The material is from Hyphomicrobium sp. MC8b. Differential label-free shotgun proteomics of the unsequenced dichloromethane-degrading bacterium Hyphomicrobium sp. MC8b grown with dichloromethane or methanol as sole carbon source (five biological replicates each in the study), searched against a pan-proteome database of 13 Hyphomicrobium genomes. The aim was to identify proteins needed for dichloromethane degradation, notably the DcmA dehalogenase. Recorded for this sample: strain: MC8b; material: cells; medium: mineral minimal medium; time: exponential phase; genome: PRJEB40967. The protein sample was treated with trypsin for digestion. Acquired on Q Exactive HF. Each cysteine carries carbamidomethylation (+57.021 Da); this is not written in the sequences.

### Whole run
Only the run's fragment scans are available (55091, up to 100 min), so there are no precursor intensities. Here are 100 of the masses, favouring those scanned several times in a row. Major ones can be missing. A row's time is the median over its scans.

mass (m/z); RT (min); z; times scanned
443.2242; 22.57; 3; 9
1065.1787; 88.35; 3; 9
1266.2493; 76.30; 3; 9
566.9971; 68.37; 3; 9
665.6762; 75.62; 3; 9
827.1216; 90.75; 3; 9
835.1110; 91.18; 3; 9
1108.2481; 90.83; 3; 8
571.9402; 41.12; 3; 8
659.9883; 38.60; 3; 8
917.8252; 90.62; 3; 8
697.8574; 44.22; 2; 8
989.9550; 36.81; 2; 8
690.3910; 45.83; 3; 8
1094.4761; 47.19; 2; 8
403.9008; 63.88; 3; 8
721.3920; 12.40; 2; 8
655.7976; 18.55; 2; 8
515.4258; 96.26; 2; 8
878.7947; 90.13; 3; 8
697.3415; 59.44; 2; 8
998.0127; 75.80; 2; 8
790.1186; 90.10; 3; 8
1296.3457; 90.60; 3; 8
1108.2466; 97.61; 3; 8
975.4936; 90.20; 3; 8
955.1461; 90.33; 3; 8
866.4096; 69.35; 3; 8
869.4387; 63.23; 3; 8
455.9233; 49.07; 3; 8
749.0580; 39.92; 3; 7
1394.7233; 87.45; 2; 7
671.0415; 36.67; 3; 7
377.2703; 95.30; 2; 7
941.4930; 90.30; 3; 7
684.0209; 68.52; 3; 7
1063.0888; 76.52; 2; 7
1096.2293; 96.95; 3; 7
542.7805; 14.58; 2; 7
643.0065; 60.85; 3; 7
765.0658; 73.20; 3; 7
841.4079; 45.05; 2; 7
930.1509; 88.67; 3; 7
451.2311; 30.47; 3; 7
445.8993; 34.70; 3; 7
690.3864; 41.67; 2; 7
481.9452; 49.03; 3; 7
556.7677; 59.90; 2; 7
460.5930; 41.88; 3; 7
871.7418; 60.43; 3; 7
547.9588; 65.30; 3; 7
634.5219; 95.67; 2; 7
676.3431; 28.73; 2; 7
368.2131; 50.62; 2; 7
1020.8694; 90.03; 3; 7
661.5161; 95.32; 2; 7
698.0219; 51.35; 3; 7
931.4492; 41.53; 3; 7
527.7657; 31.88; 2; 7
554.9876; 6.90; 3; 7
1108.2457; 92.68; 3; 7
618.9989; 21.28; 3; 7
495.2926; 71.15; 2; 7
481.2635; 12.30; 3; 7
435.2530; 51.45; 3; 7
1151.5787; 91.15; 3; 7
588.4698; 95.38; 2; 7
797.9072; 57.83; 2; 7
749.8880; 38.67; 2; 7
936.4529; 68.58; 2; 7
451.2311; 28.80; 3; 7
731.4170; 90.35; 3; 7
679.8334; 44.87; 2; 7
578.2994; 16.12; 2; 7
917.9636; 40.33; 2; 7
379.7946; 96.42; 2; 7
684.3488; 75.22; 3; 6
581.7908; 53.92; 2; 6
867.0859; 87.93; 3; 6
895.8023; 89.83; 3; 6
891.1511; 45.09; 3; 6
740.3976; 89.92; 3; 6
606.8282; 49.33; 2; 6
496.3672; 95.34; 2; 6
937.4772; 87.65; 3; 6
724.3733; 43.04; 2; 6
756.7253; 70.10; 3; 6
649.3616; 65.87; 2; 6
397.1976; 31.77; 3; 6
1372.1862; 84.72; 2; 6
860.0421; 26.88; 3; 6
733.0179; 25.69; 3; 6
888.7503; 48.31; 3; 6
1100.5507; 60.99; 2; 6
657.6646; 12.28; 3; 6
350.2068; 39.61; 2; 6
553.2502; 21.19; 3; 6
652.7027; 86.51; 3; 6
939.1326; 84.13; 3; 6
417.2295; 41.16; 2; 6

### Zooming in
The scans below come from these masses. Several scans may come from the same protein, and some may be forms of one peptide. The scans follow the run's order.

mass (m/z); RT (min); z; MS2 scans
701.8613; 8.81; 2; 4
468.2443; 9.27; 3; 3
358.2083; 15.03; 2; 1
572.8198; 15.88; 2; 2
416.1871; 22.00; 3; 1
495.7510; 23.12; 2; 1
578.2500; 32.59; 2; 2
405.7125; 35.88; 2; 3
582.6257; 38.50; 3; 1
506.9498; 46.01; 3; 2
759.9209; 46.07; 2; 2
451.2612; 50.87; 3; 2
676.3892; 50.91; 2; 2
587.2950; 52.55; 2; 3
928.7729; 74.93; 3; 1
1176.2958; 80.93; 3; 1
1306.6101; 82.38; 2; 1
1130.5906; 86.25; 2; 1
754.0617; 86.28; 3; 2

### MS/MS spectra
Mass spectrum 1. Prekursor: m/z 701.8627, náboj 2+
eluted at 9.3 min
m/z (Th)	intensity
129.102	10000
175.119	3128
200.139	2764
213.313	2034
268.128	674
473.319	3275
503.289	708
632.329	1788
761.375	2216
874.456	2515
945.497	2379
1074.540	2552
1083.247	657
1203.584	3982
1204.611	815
Identified fragments: y1 +R at 175.119 | y4 +AKE at 503.289 | y5 +E at 632.329 | y6 +E at 761.375 | y7 +I at 874.456 | y8 +A at 945.497 | y9 +E at 1074.540 | y10 +E at 1203.584 | b2 +AK at 200.139
Interpretation: AKEEAIEEAKER - 99%
Source protein: Valine--tRNA ligase (valS, A0A1I7NEK1, Hyphomicrobium facile)

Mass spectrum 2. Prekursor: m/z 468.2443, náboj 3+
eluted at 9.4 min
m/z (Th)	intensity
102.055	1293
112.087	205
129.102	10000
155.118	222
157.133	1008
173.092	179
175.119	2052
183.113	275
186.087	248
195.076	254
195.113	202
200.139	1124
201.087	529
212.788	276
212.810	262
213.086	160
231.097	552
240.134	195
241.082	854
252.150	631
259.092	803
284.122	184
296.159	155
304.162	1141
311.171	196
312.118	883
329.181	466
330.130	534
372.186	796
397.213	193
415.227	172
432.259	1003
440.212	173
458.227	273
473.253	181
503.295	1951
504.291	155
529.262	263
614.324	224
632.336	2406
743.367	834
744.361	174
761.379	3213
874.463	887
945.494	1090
Same neutral mass as scan 1, at another charge and at about the same time. Recurring here: scan 1's b2, y1, y4, y5, y6, y7 and y8.
Identified fragments: y1 +R at 175.119 | y2 +E at 304.162 | y3 +K at 432.259 | y4 +A at 503.295 | y4^2+ at 252.150 | y5 +E at 632.336 | y6 +E at 761.379 | y7 +I at 874.463 | y8 +A at 945.494 | y8^2+ at 473.253 | b2 +AK at 200.139 | b3 +E at 329.181 | b4 +E at 458.227 | b5 +A at 529.262 | y3-NH3 at 415.227 | y5-H2O at 614.324 | y6-H2O at 743.367 | y6-NH3 at 744.361 | y6-H2O^2+ at 372.186 | b2-NH3 at 183.113 | b3-H2O at 311.171 | b4-H2O at 440.212 | int EA-CO at 173.092 | int EA at 201.087 | int EE-CO at 231.097 | int EE-H2O at 241.082 | int EE at 259.092 | int EEA-H2O at 312.118 | int EEA at 330.130 | Imm-E at 102.055 | Imm-R-NH3 at 112.087
Interpretation: AKEEAIEEAKER - 99%
Source protein: Valine--tRNA ligase (valS, A0A1I7NEK1, Hyphomicrobium facile)

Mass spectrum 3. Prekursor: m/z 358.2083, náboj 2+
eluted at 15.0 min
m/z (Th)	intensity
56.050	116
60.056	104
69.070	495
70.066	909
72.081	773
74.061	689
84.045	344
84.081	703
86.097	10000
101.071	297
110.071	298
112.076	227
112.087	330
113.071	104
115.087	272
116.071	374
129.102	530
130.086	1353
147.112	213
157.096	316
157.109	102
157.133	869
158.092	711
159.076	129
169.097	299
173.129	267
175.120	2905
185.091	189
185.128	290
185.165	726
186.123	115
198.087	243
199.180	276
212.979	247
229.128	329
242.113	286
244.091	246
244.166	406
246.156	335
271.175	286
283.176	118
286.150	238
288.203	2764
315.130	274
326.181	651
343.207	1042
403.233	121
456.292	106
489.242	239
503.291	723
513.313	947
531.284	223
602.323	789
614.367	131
Identified fragments: y1 +R at 175.120 | y2 +A at 246.156 | y5 +EVG at 531.284 | y6 +A at 602.323 | b2 +IA at 185.128 | y1-H2O at 157.109 | y1-NH3 at 158.092 | y2-NH3 at 229.128 | y3-NH3 at 286.150 | a2 at 157.133 | int VG-CO at 129.102 | int VG at 157.096 | Imm-V at 72.081 | Imm-E-H2O at 84.045 | Imm-L/I at 86.097 | Imm-R-NH3 at 112.087
Interpretation: IAEVGAR - 30%; alternatively LAGDLAR - 10%
More than one peptide fits the precursor and some of the fragments.
Source protein: Flagellar biosynthesis protein FlhA (flhA, A0A1I7NR62, Hyphomicrobium facile), if the peptide is right

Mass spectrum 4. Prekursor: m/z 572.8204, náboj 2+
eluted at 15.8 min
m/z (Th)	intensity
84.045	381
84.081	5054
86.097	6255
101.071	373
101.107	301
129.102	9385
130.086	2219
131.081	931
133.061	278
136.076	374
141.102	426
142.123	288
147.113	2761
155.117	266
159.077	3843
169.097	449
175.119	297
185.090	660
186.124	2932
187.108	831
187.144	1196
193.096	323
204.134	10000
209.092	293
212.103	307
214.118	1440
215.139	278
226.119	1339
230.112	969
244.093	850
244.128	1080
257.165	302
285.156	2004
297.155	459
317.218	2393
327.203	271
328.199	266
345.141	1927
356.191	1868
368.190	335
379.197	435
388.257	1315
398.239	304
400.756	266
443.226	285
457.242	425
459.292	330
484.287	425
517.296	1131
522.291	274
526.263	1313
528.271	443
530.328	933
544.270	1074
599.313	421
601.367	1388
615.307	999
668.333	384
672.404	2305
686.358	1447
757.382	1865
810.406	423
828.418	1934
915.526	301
Identified fragments: y1 +K at 147.113 | y2 +G at 204.134 | y3 +I at 317.218 | y4 +A at 388.257 | y5 +A at 459.292 | y6 +A at 530.328 | y7 +A at 601.367 | y8 +A at 672.404 | y9^2+ +K at 400.756 | y10 +D at 915.526 | y12^2+ +GA at 522.291 | b2 +TG at 159.077 | b3 +A at 230.112 | b4 +D at 345.141 | b6 +KA at 544.270 | b7 +A at 615.307 | b8 +A at 686.358 | b9 +A at 757.382 | b9^2+ at 379.197 | b10 +A at 828.418 | y1-H2O at 129.102 | y1-NH3 at 130.086 | y2-H2O at 186.124 | y2-NH3 at 187.108 | b3-H2O at 212.103 | b6-H2O at 526.263 | b8-H2O at 668.333 | b10-H2O at 810.406 | a2 at 131.081 | int AAA at 214.118 | int GAD at 244.093 | int DK at 244.128 | int AAAA at 285.156 | int AAAI at 327.203 | Imm-K-NH3 at 84.081 | Imm-L/I at 86.097 | Imm-K at 101.107
Interpretation: TGADKAAAAAIGK - 99%
Source protein: Large ribosomal subunit protein uL18 (rplR, A0A1I7NCS4, Hyphomicrobium facile)

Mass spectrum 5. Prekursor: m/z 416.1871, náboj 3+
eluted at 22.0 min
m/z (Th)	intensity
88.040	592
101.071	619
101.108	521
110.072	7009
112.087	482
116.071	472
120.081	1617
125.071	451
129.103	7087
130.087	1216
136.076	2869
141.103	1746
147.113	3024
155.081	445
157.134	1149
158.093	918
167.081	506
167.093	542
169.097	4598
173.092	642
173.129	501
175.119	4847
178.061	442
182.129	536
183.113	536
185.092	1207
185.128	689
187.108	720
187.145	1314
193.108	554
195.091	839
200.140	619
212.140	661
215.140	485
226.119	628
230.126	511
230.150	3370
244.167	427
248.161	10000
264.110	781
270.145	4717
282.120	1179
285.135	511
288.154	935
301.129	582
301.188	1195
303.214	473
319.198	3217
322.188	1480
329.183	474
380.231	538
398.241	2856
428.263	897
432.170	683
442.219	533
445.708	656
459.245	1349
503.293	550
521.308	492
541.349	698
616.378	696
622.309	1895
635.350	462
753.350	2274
Identified fragments: y1 +R at 175.119 | y2 +F at 322.188 | y3 +H at 459.245 | y3^2+ at 230.126 | y4 +Y at 622.309 | y5 +M at 753.350 | y6^2+ +H at 445.708 | y1-NH3 at 158.093 | y3-NH3 at 442.219 | a1 at 88.040 | a2 at 185.092 | int SGH-H2O at 264.110 | int SGH at 282.120 | int HMY at 432.170 | Imm-H at 110.072 | Imm-R-NH3 at 112.087 | Imm-F at 120.081 | Imm-Y at 136.076
Interpretation: DPSGHMYHFR - 99%
Source protein: Valine--tRNA ligase (valS, A0A1I7NEK1, Hyphomicrobium facile)

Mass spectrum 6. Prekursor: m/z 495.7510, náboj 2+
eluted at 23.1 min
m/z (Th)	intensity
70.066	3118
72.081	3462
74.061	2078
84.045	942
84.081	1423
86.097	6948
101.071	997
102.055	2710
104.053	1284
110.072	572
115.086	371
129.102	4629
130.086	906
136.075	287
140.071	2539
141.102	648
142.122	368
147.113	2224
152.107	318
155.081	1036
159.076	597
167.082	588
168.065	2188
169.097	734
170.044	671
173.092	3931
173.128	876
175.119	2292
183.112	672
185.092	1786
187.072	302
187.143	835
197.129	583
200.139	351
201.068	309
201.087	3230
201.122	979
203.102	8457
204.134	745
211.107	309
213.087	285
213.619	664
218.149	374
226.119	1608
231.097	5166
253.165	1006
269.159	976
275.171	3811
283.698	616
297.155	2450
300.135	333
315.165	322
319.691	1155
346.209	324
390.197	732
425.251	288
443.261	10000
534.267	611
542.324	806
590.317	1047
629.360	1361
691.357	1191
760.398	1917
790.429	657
Identified fragments: y1 +K at 147.113 | y2 +A at 218.149 | y3 +G at 275.171 | y4 +A at 346.209 | y5 +P at 443.261 | y6 +V at 542.324 | y7 +S at 629.360 | y8 +M at 760.398 | b2 +TE at 231.097 | y1-H2O at 129.102 | y1-NH3 at 130.086 | y2-H2O at 200.139 | y2-NH3 at 201.122 | y5-NH3^2+ at 213.619 | b2-H2O at 213.087 | a1 at 74.061 | a2 at 203.102 | int PA-CO at 141.102 | int PA at 169.097 | int VP at 197.129 | int PAG at 226.119 | int PAGA at 297.155 | Imm-P at 70.066 | Imm-V at 72.081 | Imm-E-H2O at 84.045 | Imm-K-NH3 at 84.081 | Imm-E at 102.055 | Imm-M at 104.053
Interpretation: TEMSVPAGAK - 99%
Source protein: Valine--tRNA ligase (valS, A0A1I7NEK1, Hyphomicrobium facile)

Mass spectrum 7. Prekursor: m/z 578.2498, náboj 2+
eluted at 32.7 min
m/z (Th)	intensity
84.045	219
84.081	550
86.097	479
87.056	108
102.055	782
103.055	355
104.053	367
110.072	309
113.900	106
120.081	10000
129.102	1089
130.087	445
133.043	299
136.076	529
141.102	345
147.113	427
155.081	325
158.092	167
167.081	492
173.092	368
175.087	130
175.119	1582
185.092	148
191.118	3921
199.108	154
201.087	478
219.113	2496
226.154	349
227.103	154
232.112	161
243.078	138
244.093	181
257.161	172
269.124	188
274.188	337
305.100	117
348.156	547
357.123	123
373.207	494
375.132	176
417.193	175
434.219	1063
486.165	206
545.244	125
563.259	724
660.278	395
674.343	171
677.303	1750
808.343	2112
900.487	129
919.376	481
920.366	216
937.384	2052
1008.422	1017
Identified fragments: y1 +R at 175.119 | y2 +V at 274.188 | y3 +C at 434.219 | y4 +E at 563.259 | y5 +N at 677.303 | y6 +M at 808.343 | y7 +E at 937.384 | y8 +A at 1008.422 | b2 +FA at 219.113 | b3 +E at 348.156 | y1-NH3 at 158.092 | y2-NH3 at 257.161 | y3-NH3 at 417.193 | y4-H2O at 545.244 | y5-NH3 at 660.278 | y7-H2O at 919.376 | y7-NH3 at 920.366 | a2 at 191.118 | int AE-CO at 173.092 | int AE at 201.087 | int NE at 244.093 | int EMN-H2O at 357.123 | int EMN at 375.132 | Imm-E-H2O at 84.045 | Imm-N at 87.056 | Imm-E at 102.055 | Imm-M at 104.053 | Imm-F at 120.081 | Imm-C(cam) at 133.043
Interpretation: FAEMNECVR - 99%
Source protein: a variant or close relative of Valine--tRNA ligase (valS, A0A1I7NEK1, Hyphomicrobium facile)

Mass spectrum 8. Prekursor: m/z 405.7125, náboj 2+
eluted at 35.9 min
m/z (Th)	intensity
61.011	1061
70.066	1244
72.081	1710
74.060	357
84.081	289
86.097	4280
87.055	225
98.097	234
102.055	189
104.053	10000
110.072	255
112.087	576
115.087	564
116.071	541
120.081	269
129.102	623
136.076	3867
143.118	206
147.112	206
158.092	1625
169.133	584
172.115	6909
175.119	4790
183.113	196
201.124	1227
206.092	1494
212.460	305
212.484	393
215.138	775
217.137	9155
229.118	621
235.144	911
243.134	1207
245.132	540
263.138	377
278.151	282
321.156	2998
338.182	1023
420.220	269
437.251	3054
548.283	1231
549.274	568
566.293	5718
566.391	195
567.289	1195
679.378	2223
Identified fragments: -
Interpretation: unknown

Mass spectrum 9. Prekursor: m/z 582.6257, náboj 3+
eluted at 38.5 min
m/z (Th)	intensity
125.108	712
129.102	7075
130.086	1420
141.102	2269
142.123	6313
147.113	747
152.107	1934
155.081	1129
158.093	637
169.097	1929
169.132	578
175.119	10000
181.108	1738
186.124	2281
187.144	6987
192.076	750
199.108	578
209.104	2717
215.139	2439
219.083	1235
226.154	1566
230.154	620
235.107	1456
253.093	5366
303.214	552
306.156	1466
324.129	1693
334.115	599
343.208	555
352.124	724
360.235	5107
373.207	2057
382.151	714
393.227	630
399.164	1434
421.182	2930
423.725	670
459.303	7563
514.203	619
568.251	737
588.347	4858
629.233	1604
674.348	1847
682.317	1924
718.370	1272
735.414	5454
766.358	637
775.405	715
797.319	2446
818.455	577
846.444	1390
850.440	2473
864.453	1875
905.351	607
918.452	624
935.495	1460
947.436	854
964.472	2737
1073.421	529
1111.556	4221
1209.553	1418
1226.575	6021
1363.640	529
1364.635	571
Identified fragments: y1 +R at 175.119 | y2 +K at 303.214 | y3 +G at 360.235 | y4 +V at 459.303 | y4^2+ at 230.154 | y5 +E at 588.347 | y6 +F at 735.414 | y7 +D at 850.440 | y8 +N at 964.472 | y9 +F at 1111.556 | y10 +D at 1226.575 | y11 +H at 1363.640 | y11^2+ at 682.317 | y13^2+ +PA at 766.358 | b2 +IT at 215.139 | y1-NH3 at 158.093 | y3-NH3 at 343.208 | y10-NH3 at 1209.553 | a2 at 187.144 | int PA-CO at 141.102 | int PA at 169.097 | int AH-CO at 181.108 | int GK at 186.124 | int TP at 199.108 | int AH at 209.104 | int HD at 253.093 | int PAH at 306.156 | int AHD at 324.129 | int PAHD at 421.182 | int HDFN at 514.203 | int PAHDF at 568.251 | y11 isotope at 1364.635
Interpretation: ITPAHDFNDFEVGKR - 99%
Source protein: Valine--tRNA ligase (valS, A0A1I7NEK1, Hyphomicrobium facile)

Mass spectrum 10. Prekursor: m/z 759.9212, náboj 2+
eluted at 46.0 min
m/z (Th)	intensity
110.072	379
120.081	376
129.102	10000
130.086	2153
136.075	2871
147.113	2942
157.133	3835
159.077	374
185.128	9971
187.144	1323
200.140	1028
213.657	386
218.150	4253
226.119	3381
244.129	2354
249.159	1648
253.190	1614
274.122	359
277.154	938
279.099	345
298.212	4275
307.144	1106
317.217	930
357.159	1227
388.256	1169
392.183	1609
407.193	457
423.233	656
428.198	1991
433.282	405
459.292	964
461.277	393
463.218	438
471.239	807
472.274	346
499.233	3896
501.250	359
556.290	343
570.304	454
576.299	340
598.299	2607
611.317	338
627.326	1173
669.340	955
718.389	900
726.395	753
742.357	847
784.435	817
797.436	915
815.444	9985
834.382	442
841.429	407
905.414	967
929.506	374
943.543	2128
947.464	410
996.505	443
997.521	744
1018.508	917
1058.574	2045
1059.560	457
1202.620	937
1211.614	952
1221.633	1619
Identified fragments: y1 +K at 147.113 | y2 +A at 218.150 | y3 +V at 317.217 | y4 +A at 388.256 | y5 +A at 459.292 | y8 +GAM at 718.389 | y9 +P at 815.444 | y10 +K at 943.543 | y10^2+ at 472.274 | y11 +D at 1058.574 | y12 +Y at 1221.633 | y12^2+ at 611.317 | b2 +LA at 185.128 | b3 +L at 298.212 | b4 +Y at 461.277 | b5 +D at 576.299 | b9 at 929.506 | b12 +MAA at 1202.620 | y1-H2O at 129.102 | y1-NH3 at 130.086 | y2-H2O at 200.140 | b7-NH3 at 784.435 | a2 at 157.133 | a4 at 433.282 | int PGA at 226.119 | int DK at 244.129 | int LY-CO at 249.159 | int AMA at 274.122 | int LY at 277.154 | int YD at 279.099 | int PGAM at 357.159 | int LYD at 392.183 | int YDK at 407.193 | int PGAMA at 428.198 | int ALYD at 463.218 | int PGAMAA at 499.233 | Imm-Y at 136.075
Interpretation: LALYDKPGAMAAVAK - 99%
Source protein: Homoserine dehydrogenase (HYPDE_29868, N0B3T6, Hyphomicrobium denitrificans)

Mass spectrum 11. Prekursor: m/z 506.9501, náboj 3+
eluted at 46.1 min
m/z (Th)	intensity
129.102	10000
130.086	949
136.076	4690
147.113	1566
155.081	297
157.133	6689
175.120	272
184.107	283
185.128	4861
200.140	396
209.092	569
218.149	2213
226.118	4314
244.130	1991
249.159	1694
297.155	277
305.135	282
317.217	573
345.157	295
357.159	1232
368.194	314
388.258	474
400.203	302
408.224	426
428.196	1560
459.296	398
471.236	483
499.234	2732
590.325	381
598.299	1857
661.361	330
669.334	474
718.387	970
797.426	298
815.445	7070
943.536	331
Same neutral mass as scan 10, in a different charge state and at about the same time. The peaks in common include scan 10's y1, y2, y3, y4, y5, y8, y9 and y10.
Identified fragments: y1 +K at 147.113 | y2 +A at 218.149 | y3 +V at 317.217 | y4 +A at 388.258 | y5 +A at 459.296 | y6 +M at 590.325 | y7 +A at 661.361 | y8 +G at 718.387 | y9 +P at 815.445 | y9^2+ at 408.224 | y10 +K at 943.536 | b2 +LA at 185.128 | y1-H2O at 129.102 | y1-NH3 at 130.086 | y2-H2O at 200.140 | a2 at 157.133 | int PG at 155.081 | int PGA at 226.118 | int DK at 244.130 | int AMAA at 345.157 | int PGAM at 357.159 | int PGAMA at 428.196 | int PGAMAA at 499.234 | Imm-Y at 136.076
Interpretation: LALYDKPGAMAAVAK - 99%
Source protein: Homoserine dehydrogenase (HYPDE_29868, N0B3T6, Hyphomicrobium denitrificans)

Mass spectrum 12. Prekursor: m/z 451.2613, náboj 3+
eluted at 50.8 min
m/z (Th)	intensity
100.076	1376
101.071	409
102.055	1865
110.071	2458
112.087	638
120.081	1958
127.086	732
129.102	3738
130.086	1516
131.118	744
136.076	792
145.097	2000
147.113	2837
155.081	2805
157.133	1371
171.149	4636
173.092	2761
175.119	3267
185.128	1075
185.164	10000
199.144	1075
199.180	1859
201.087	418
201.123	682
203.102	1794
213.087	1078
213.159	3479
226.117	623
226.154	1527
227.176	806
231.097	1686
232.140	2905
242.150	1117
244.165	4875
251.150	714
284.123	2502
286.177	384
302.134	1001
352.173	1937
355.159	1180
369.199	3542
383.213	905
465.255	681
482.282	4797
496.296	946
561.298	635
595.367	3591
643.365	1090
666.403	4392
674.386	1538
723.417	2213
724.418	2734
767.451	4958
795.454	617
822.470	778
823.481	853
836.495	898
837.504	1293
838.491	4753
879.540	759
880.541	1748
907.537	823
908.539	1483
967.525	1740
Identified fragments: y1 +R at 175.119 | y2 +G at 232.140 | y3 +H at 369.199 | y4 +L at 482.282 | y5 +L at 595.367 | y6 +A at 666.403 | y7 +T at 767.451 | y8 +A at 838.491 | y9 +E at 967.525 | b2 +VL at 213.159 | y3-NH3 at 352.173 | y4-NH3 at 465.255 | a2 at 185.164 | int AT-CO at 145.097 | int AT-H2O at 155.081 | int LA-CO at 157.133 | int AT at 173.092 | int LA at 185.128 | int LL-CO at 199.180 | int EA at 201.087 | int TE-CO at 203.102 | int TE-H2O at 213.087 | int LL at 227.176 | int TE at 231.097 | int LH at 251.150 | int ATE-H2O at 284.123 | int LAT at 286.177 | int ATE at 302.134 | Imm-E at 102.055 | Imm-H at 110.071 | Imm-R-NH3 at 112.087
Interpretation: VLATEATALLHGR - 99%
Source protein: a variant or close relative of Tyrosine--tRNA ligase (tyrS, N0B8X8, Hyphomicrobium denitrificans)

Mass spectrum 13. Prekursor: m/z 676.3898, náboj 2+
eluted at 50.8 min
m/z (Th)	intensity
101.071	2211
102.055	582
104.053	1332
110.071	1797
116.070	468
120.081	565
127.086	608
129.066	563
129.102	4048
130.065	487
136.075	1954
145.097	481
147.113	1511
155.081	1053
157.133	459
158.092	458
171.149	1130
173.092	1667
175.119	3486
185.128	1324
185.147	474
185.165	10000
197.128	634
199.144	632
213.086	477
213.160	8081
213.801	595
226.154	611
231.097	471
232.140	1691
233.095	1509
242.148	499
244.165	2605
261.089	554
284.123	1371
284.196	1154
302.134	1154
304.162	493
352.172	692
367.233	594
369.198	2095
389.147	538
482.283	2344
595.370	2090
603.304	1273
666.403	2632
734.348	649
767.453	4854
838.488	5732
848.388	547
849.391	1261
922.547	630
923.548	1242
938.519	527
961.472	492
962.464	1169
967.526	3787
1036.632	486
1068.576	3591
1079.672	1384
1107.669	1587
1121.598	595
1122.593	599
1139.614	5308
Same neutral mass as scan 12, in a different charge state and at about the same time. Shared peaks include that scan's y2, y3, y4, y5, y6, y7, y8 and y9.
Identified fragments: y1 +R at 175.119 | y2 +G at 232.140 | y3 +H at 369.198 | y4 +L at 482.283 | y5 +L at 595.370 | y6 +A at 666.403 | y7 +T at 767.453 | y8 +A at 838.488 | y9 +E at 967.526 | y10 +T at 1068.576 | y11 +A at 1139.614 | b2 +VL at 213.160 | b3 +A at 284.196 | y1-NH3 at 158.092 | y3-NH3 at 352.172 | y11-H2O at 1121.598 | y11-NH3 at 1122.593 | b4-H2O at 367.233 | a2 at 185.165 | int AT-CO at 145.097 | int AT-H2O at 155.081 | int LA-CO at 157.133 | int AT at 173.092 | int LA at 185.128 | int TE-H2O at 213.086 | int TE at 231.097 | int ATE-H2O at 284.123 | int ATE at 302.134 | Imm-E at 102.055 | Imm-H at 110.071
Interpretation: VLATEATALLHGR - 99%
Source protein: a variant or close relative of Tyrosine--tRNA ligase (tyrS, N0B8X8, Hyphomicrobium denitrificans)

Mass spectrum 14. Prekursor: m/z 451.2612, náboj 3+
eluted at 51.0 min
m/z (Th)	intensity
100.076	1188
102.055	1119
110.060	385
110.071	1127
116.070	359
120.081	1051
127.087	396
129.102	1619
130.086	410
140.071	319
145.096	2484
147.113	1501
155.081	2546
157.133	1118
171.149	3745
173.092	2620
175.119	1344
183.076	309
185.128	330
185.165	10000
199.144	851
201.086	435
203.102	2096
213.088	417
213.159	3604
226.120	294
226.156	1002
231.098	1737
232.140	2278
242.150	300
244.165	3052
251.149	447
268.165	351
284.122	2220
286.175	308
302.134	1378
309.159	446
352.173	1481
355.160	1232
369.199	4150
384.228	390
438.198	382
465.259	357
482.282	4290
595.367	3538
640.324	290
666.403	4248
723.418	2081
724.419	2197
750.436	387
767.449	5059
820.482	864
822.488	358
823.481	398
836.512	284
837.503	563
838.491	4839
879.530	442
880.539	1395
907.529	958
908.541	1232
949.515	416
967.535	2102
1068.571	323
The same precursor as scan 12 and at about the same time. The peaks in common include scan 12's y2, y3, y4, y5, y6, y7, y8 and y9.
Identified fragments: y1 +R at 175.119 | y2 +G at 232.140 | y3 +H at 369.199 | y4 +L at 482.282 | y5 +L at 595.367 | y6 +A at 666.403 | y7 +T at 767.449 | y7^2+ at 384.228 | y8 +A at 838.491 | y9 +E at 967.535 | y10 +T at 1068.571 | b2 +VL at 213.159 | y3-NH3 at 352.173 | y4-NH3 at 465.259 | y8-H2O at 820.482 | y9-H2O at 949.515 | a2 at 185.165 | int AT-CO at 145.096 | int AT-H2O at 155.081 | int LA-CO at 157.133 | int AT at 173.092 | int EA-H2O at 183.076 | int LA at 185.128 | int EA at 201.086 | int TE-CO at 203.102 | int TE-H2O at 213.088 | int TE at 231.098 | int LH at 251.149 | int LAT-H2O at 268.165 | int ATE-H2O at 284.122 | int LAT at 286.175 | int ATE at 302.134 | Imm-E at 102.055 | Imm-H at 110.071
Interpretation: VLATEATALLHGR - 99%
Source protein: a variant or close relative of Tyrosine--tRNA ligase (tyrS, N0B8X8, Hyphomicrobium denitrificans)

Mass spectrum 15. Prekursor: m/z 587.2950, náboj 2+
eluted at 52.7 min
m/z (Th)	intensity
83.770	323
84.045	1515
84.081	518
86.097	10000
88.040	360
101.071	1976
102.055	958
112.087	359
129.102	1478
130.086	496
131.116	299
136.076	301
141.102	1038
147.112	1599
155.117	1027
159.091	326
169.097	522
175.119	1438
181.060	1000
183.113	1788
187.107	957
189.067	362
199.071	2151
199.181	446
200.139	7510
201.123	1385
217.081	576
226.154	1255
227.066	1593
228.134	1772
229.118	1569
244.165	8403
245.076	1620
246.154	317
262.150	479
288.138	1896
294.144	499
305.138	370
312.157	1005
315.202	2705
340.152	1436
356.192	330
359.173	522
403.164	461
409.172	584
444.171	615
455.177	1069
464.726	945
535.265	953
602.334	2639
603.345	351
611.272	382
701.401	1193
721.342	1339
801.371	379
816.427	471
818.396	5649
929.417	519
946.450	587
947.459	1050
Identified fragments: y1 +R at 175.119 | y2 +S at 262.150 | y4 +CI at 535.265 | y5 +W at 721.342 | y6 +P at 818.396 | y7 +Q at 946.450 | b2 +NI at 228.134 | b3 +Q at 356.192 | y6-NH3 at 801.371 | y7-H2O^2+ at 464.726 | a2 at 200.139 | int PWC at 444.171 | Imm-Q-NH3 at 84.045 | Imm-L/I at 86.097 | Imm-Q at 101.071 | Imm-R-NH3 at 112.087 | Imm-W at 159.091
Interpretation: NIQPWCISR - 99%
Source protein: Valine--tRNA ligase (valS, A0A1I7NEK1, Hyphomicrobium facile)

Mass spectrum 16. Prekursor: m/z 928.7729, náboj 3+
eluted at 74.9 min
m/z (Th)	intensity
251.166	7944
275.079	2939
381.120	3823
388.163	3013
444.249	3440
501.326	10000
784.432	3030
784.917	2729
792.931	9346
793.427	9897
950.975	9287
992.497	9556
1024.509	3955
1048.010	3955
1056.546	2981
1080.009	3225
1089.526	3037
Identified fragments: y4 at 501.326 | y4^2+ at 251.166 | y8^2+ at 444.249 | y14^2+ at 792.931 | y18^2+ at 950.975 | y19^2+ +M(ox) at 1024.509 | b3 +YGC at 381.120 | y14-NH3^2+ at 784.432 | y19-CH4SO^2+ at 992.497 | y20-NH3^2+ at 1080.009 | int CN at 275.079 | int CNL at 388.163 | y14^2+ isotope at 793.427
Interpretation: YGCNLQM(ox)GGSDQWGNIVTGIDLGRR with an M+1 precursor - 90%
Source protein: Tyrosine--tRNA ligase (tyrS, N0B8X8, Hyphomicrobium denitrificans)

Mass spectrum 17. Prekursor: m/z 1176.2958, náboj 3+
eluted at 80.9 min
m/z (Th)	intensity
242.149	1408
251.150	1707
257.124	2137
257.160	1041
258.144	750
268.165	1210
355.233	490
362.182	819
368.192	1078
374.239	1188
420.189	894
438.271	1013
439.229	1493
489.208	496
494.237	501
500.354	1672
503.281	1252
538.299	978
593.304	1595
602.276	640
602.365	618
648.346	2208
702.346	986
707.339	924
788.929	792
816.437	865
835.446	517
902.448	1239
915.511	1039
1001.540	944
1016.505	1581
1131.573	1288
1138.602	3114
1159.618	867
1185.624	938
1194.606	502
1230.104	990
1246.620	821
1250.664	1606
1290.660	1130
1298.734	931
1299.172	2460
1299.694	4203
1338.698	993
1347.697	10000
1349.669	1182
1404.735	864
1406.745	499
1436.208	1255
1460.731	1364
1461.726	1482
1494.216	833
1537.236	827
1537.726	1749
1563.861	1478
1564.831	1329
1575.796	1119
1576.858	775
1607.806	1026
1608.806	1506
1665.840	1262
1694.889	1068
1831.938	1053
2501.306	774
Identified fragments: y4 at 500.354 | y11 at 1298.734 | y14 +GHA at 1563.861 | y23^2+ at 1250.664 | y24^2+ +P at 1299.172 | y25^2+ +P at 1347.697 | b3 +NAA at 257.124 | b4 +Y at 420.189 | b17 at 1694.889 | b18 +H at 1831.938 | y2-NH3 at 257.160 | y24-NH3^2+ at 1290.660 | y25-H2O^2+ at 1338.698 | b5-H2O at 489.208 | b7-NH3 at 702.346 | b16-NH3 at 1564.831 | int VTG at 258.144
Interpretation: NAAYSIVIPPPNVTGSLHMGHALNNTLQDILVR with an M+1 precursor - 90%
Source protein: Valine--tRNA ligase (valS, A0A1I7NEK1, Hyphomicrobium facile)

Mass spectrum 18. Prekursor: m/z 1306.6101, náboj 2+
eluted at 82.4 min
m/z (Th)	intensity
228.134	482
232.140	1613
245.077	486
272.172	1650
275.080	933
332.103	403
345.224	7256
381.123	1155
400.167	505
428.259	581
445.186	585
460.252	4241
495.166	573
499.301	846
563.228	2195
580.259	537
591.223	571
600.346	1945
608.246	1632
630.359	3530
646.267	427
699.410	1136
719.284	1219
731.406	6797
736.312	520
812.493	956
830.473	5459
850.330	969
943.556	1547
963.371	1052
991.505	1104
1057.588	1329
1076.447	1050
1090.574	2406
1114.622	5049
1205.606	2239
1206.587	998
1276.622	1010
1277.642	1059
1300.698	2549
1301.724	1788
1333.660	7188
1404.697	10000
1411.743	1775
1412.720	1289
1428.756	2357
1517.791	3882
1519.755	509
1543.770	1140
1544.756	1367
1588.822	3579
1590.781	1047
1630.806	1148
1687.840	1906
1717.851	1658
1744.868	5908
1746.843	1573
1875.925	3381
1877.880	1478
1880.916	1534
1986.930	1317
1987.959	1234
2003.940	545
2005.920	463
Identified fragments: y2 +GR at 232.140 | y3 +L at 345.224 | y4 +D at 460.252 | y6 +GI at 630.359 | y7 +T at 731.406 | y8 +V at 830.473 | y9 +I at 943.556 | y10 +N at 1057.588 | y11 +G at 1114.622 | y12 +W at 1300.698 | y13 +Q at 1428.756 | y14 +D at 1543.770 | y15 +S at 1630.806 | y16 +G at 1687.840 | y17 +G at 1744.868 | y19 +QM at 2003.940 | b3 +YGC at 381.123 | b4 +N at 495.166 | b5 +L at 608.246 | b6 +Q at 736.312 | y13-NH3 at 1411.743 | y19-NH3 at 1986.930 | b5-NH3 at 591.223 | b6-NH3 at 719.284 | b7-NH3 at 850.330 | b9-H2O at 963.371 | a5 at 580.259 | int NL at 228.134 | int CN at 275.080 | int GCN at 332.103 | int GCNL at 445.186
Interpretation: YGCNLQMGGSDQWGNIVTGIDLGR with an M+1 precursor - 99%
Source protein: Tyrosine--tRNA ligase (tyrS, N0B8X8, Hyphomicrobium denitrificans)

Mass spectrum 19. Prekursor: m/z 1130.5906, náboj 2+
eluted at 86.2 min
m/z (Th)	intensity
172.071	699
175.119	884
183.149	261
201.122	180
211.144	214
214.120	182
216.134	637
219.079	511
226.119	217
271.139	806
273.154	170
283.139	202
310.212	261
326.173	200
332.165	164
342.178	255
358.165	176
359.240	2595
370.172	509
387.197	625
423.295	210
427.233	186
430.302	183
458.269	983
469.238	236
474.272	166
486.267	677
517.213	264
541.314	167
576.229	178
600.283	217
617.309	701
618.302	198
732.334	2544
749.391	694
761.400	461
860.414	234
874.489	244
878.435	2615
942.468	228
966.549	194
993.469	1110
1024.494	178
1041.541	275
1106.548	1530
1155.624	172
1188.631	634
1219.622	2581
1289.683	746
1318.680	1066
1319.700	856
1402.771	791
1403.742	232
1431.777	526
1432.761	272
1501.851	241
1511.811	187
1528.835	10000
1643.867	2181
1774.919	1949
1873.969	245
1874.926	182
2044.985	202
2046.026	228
Identified fragments: y1 +R at 175.119 | y3 +AL at 359.240 | y4 +D at 474.272 | y7 +FGA at 749.391 | y8 +E at 878.435 | y9 +D at 993.469 | y10 +I at 1106.548 | y11 +L at 1219.622 | y12 +V at 1318.680 | y13 +L at 1431.777 | y14 +P at 1528.835 | y15 +D at 1643.867 | y16 +M at 1774.919 | y17 +V at 1873.969 | b2 +SK at 216.134 | b3 +G at 273.154 | b4 +N at 387.197 | b5 +V at 486.267 | b6 +M at 617.309 | b7 +D at 732.334 | b9 +PL at 942.468 | b10 +V at 1041.541 | y8-H2O at 860.414 | y14-NH3 at 1511.811 | b4-NH3 at 370.172 | b5-NH3 at 469.238 | b6-NH3 at 600.283 | a5 at 458.269 | int GN at 172.071 | int PL-CO at 183.149 | int PL at 211.144 | int NV at 214.120 | int GNV at 271.139 | int PLV at 310.212 | int DPL at 326.173 | int PLVL at 423.295
Interpretation: SKGNVMDPLVLIDEFGADALR - 99%
Source protein: Valine--tRNA ligase (valS, A0A1I7NEK1, Hyphomicrobium facile)

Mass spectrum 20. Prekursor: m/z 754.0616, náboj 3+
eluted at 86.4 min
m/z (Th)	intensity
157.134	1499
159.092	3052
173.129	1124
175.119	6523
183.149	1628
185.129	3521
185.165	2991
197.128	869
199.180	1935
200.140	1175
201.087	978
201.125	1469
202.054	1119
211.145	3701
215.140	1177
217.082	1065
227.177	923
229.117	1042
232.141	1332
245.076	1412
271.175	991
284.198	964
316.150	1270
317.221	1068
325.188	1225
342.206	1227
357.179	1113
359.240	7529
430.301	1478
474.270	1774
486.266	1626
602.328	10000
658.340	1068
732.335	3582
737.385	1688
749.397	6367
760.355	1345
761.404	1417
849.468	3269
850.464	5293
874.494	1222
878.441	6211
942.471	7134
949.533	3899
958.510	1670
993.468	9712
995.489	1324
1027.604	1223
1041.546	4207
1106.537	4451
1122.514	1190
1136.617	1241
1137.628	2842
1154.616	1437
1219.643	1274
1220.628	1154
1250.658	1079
Same neutral mass as scan 19, in a different charge state and at about the same time. Shared peaks include that scan's y1, y3, y4, y7, y8, y9, y10 and y11.
Identified fragments: y1 +R at 175.119 | y3 +AL at 359.240 | y4 +D at 474.270 | y6 +GA at 602.328 | y7 +F at 749.397 | y8 +E at 878.441 | y9 +D at 993.468 | y10 +I at 1106.537 | y11 +L at 1219.643 | b5 at 486.266 | b7 +MD at 732.335 | b9 +PL at 942.471 | b10 +V at 1041.546 | b11 +L at 1154.616 | y2-NH3 at 271.175 | b11-H2O at 1136.617 | int AL-CO at 157.134 | int PL-CO at 183.149 | int AL at 185.129 | int LI-CO at 199.180 | int ID-CO at 201.125 | int PL at 211.145 | int DE-CO at 217.082 | int LI at 227.177 | int ID at 229.117 | int DE at 245.076 | int LID at 342.206
Interpretation: SKGNVMDPLVLIDEFGADALR - 99%
Source protein: Valine--tRNA ligase (valS, A0A1I7NEK1, Hyphomicrobium facile)

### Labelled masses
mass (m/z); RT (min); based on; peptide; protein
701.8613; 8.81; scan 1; AKEEAIEEAKER; valS
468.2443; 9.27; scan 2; AKEEAIEEAKER; valS
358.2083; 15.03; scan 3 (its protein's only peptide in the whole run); IAEVGAR (only a guess); flhA, if the peptide is right (rests on one peptide)
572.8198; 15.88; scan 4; TGADKAAAAAIGK; rplR
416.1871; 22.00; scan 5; DPSGHMYHFR; valS
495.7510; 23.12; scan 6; TEMSVPAGAK; valS
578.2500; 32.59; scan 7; FAEMNECVR; a variant or close relative of valS
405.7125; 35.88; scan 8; no label; -
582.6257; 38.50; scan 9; ITPAHDFNDFEVGKR; valS
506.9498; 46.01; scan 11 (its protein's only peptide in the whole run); LALYDKPGAMAAVAK; Homoserine dehydrogenase (N0B3T6) (rests on one peptide)
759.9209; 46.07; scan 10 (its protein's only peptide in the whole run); LALYDKPGAMAAVAK; Homoserine dehydrogenase (N0B3T6) (rests on one peptide)
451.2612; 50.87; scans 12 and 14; VLATEATALLHGR; a variant or close relative of tyrS
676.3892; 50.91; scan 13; VLATEATALLHGR; a variant or close relative of tyrS
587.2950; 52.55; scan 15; NIQPWCISR; valS
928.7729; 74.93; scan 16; YGCNLQM(ox)GGSDQWGNIVTGIDLGRR with an M+1 precursor; tyrS
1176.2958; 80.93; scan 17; NAAYSIVIPPPNVTGSLHMGHALNNTLQDILVR with an M+1 precursor; valS
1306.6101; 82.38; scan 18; YGCNLQMGGSDQWGNIVTGIDLGR with an M+1 precursor; tyrS
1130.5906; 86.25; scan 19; SKGNVMDPLVLIDEFGADALR; valS
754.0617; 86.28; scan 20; SKGNVMDPLVLIDEFGADALR; valS

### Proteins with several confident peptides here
- Scans 1, 2, 5, 6, 7, 9, 15, 17, 19 and 20: 8 peptides of Valine--tRNA ligase (valS, A0A1I7NEK1, Hyphomicrobium facile) or of its close relatives.
- Scans 12, 13, 14, 16 and 18: 3 peptides of Tyrosine--tRNA ligase (tyrS, N0B8X8, Hyphomicrobium denitrificans) or of its close relatives.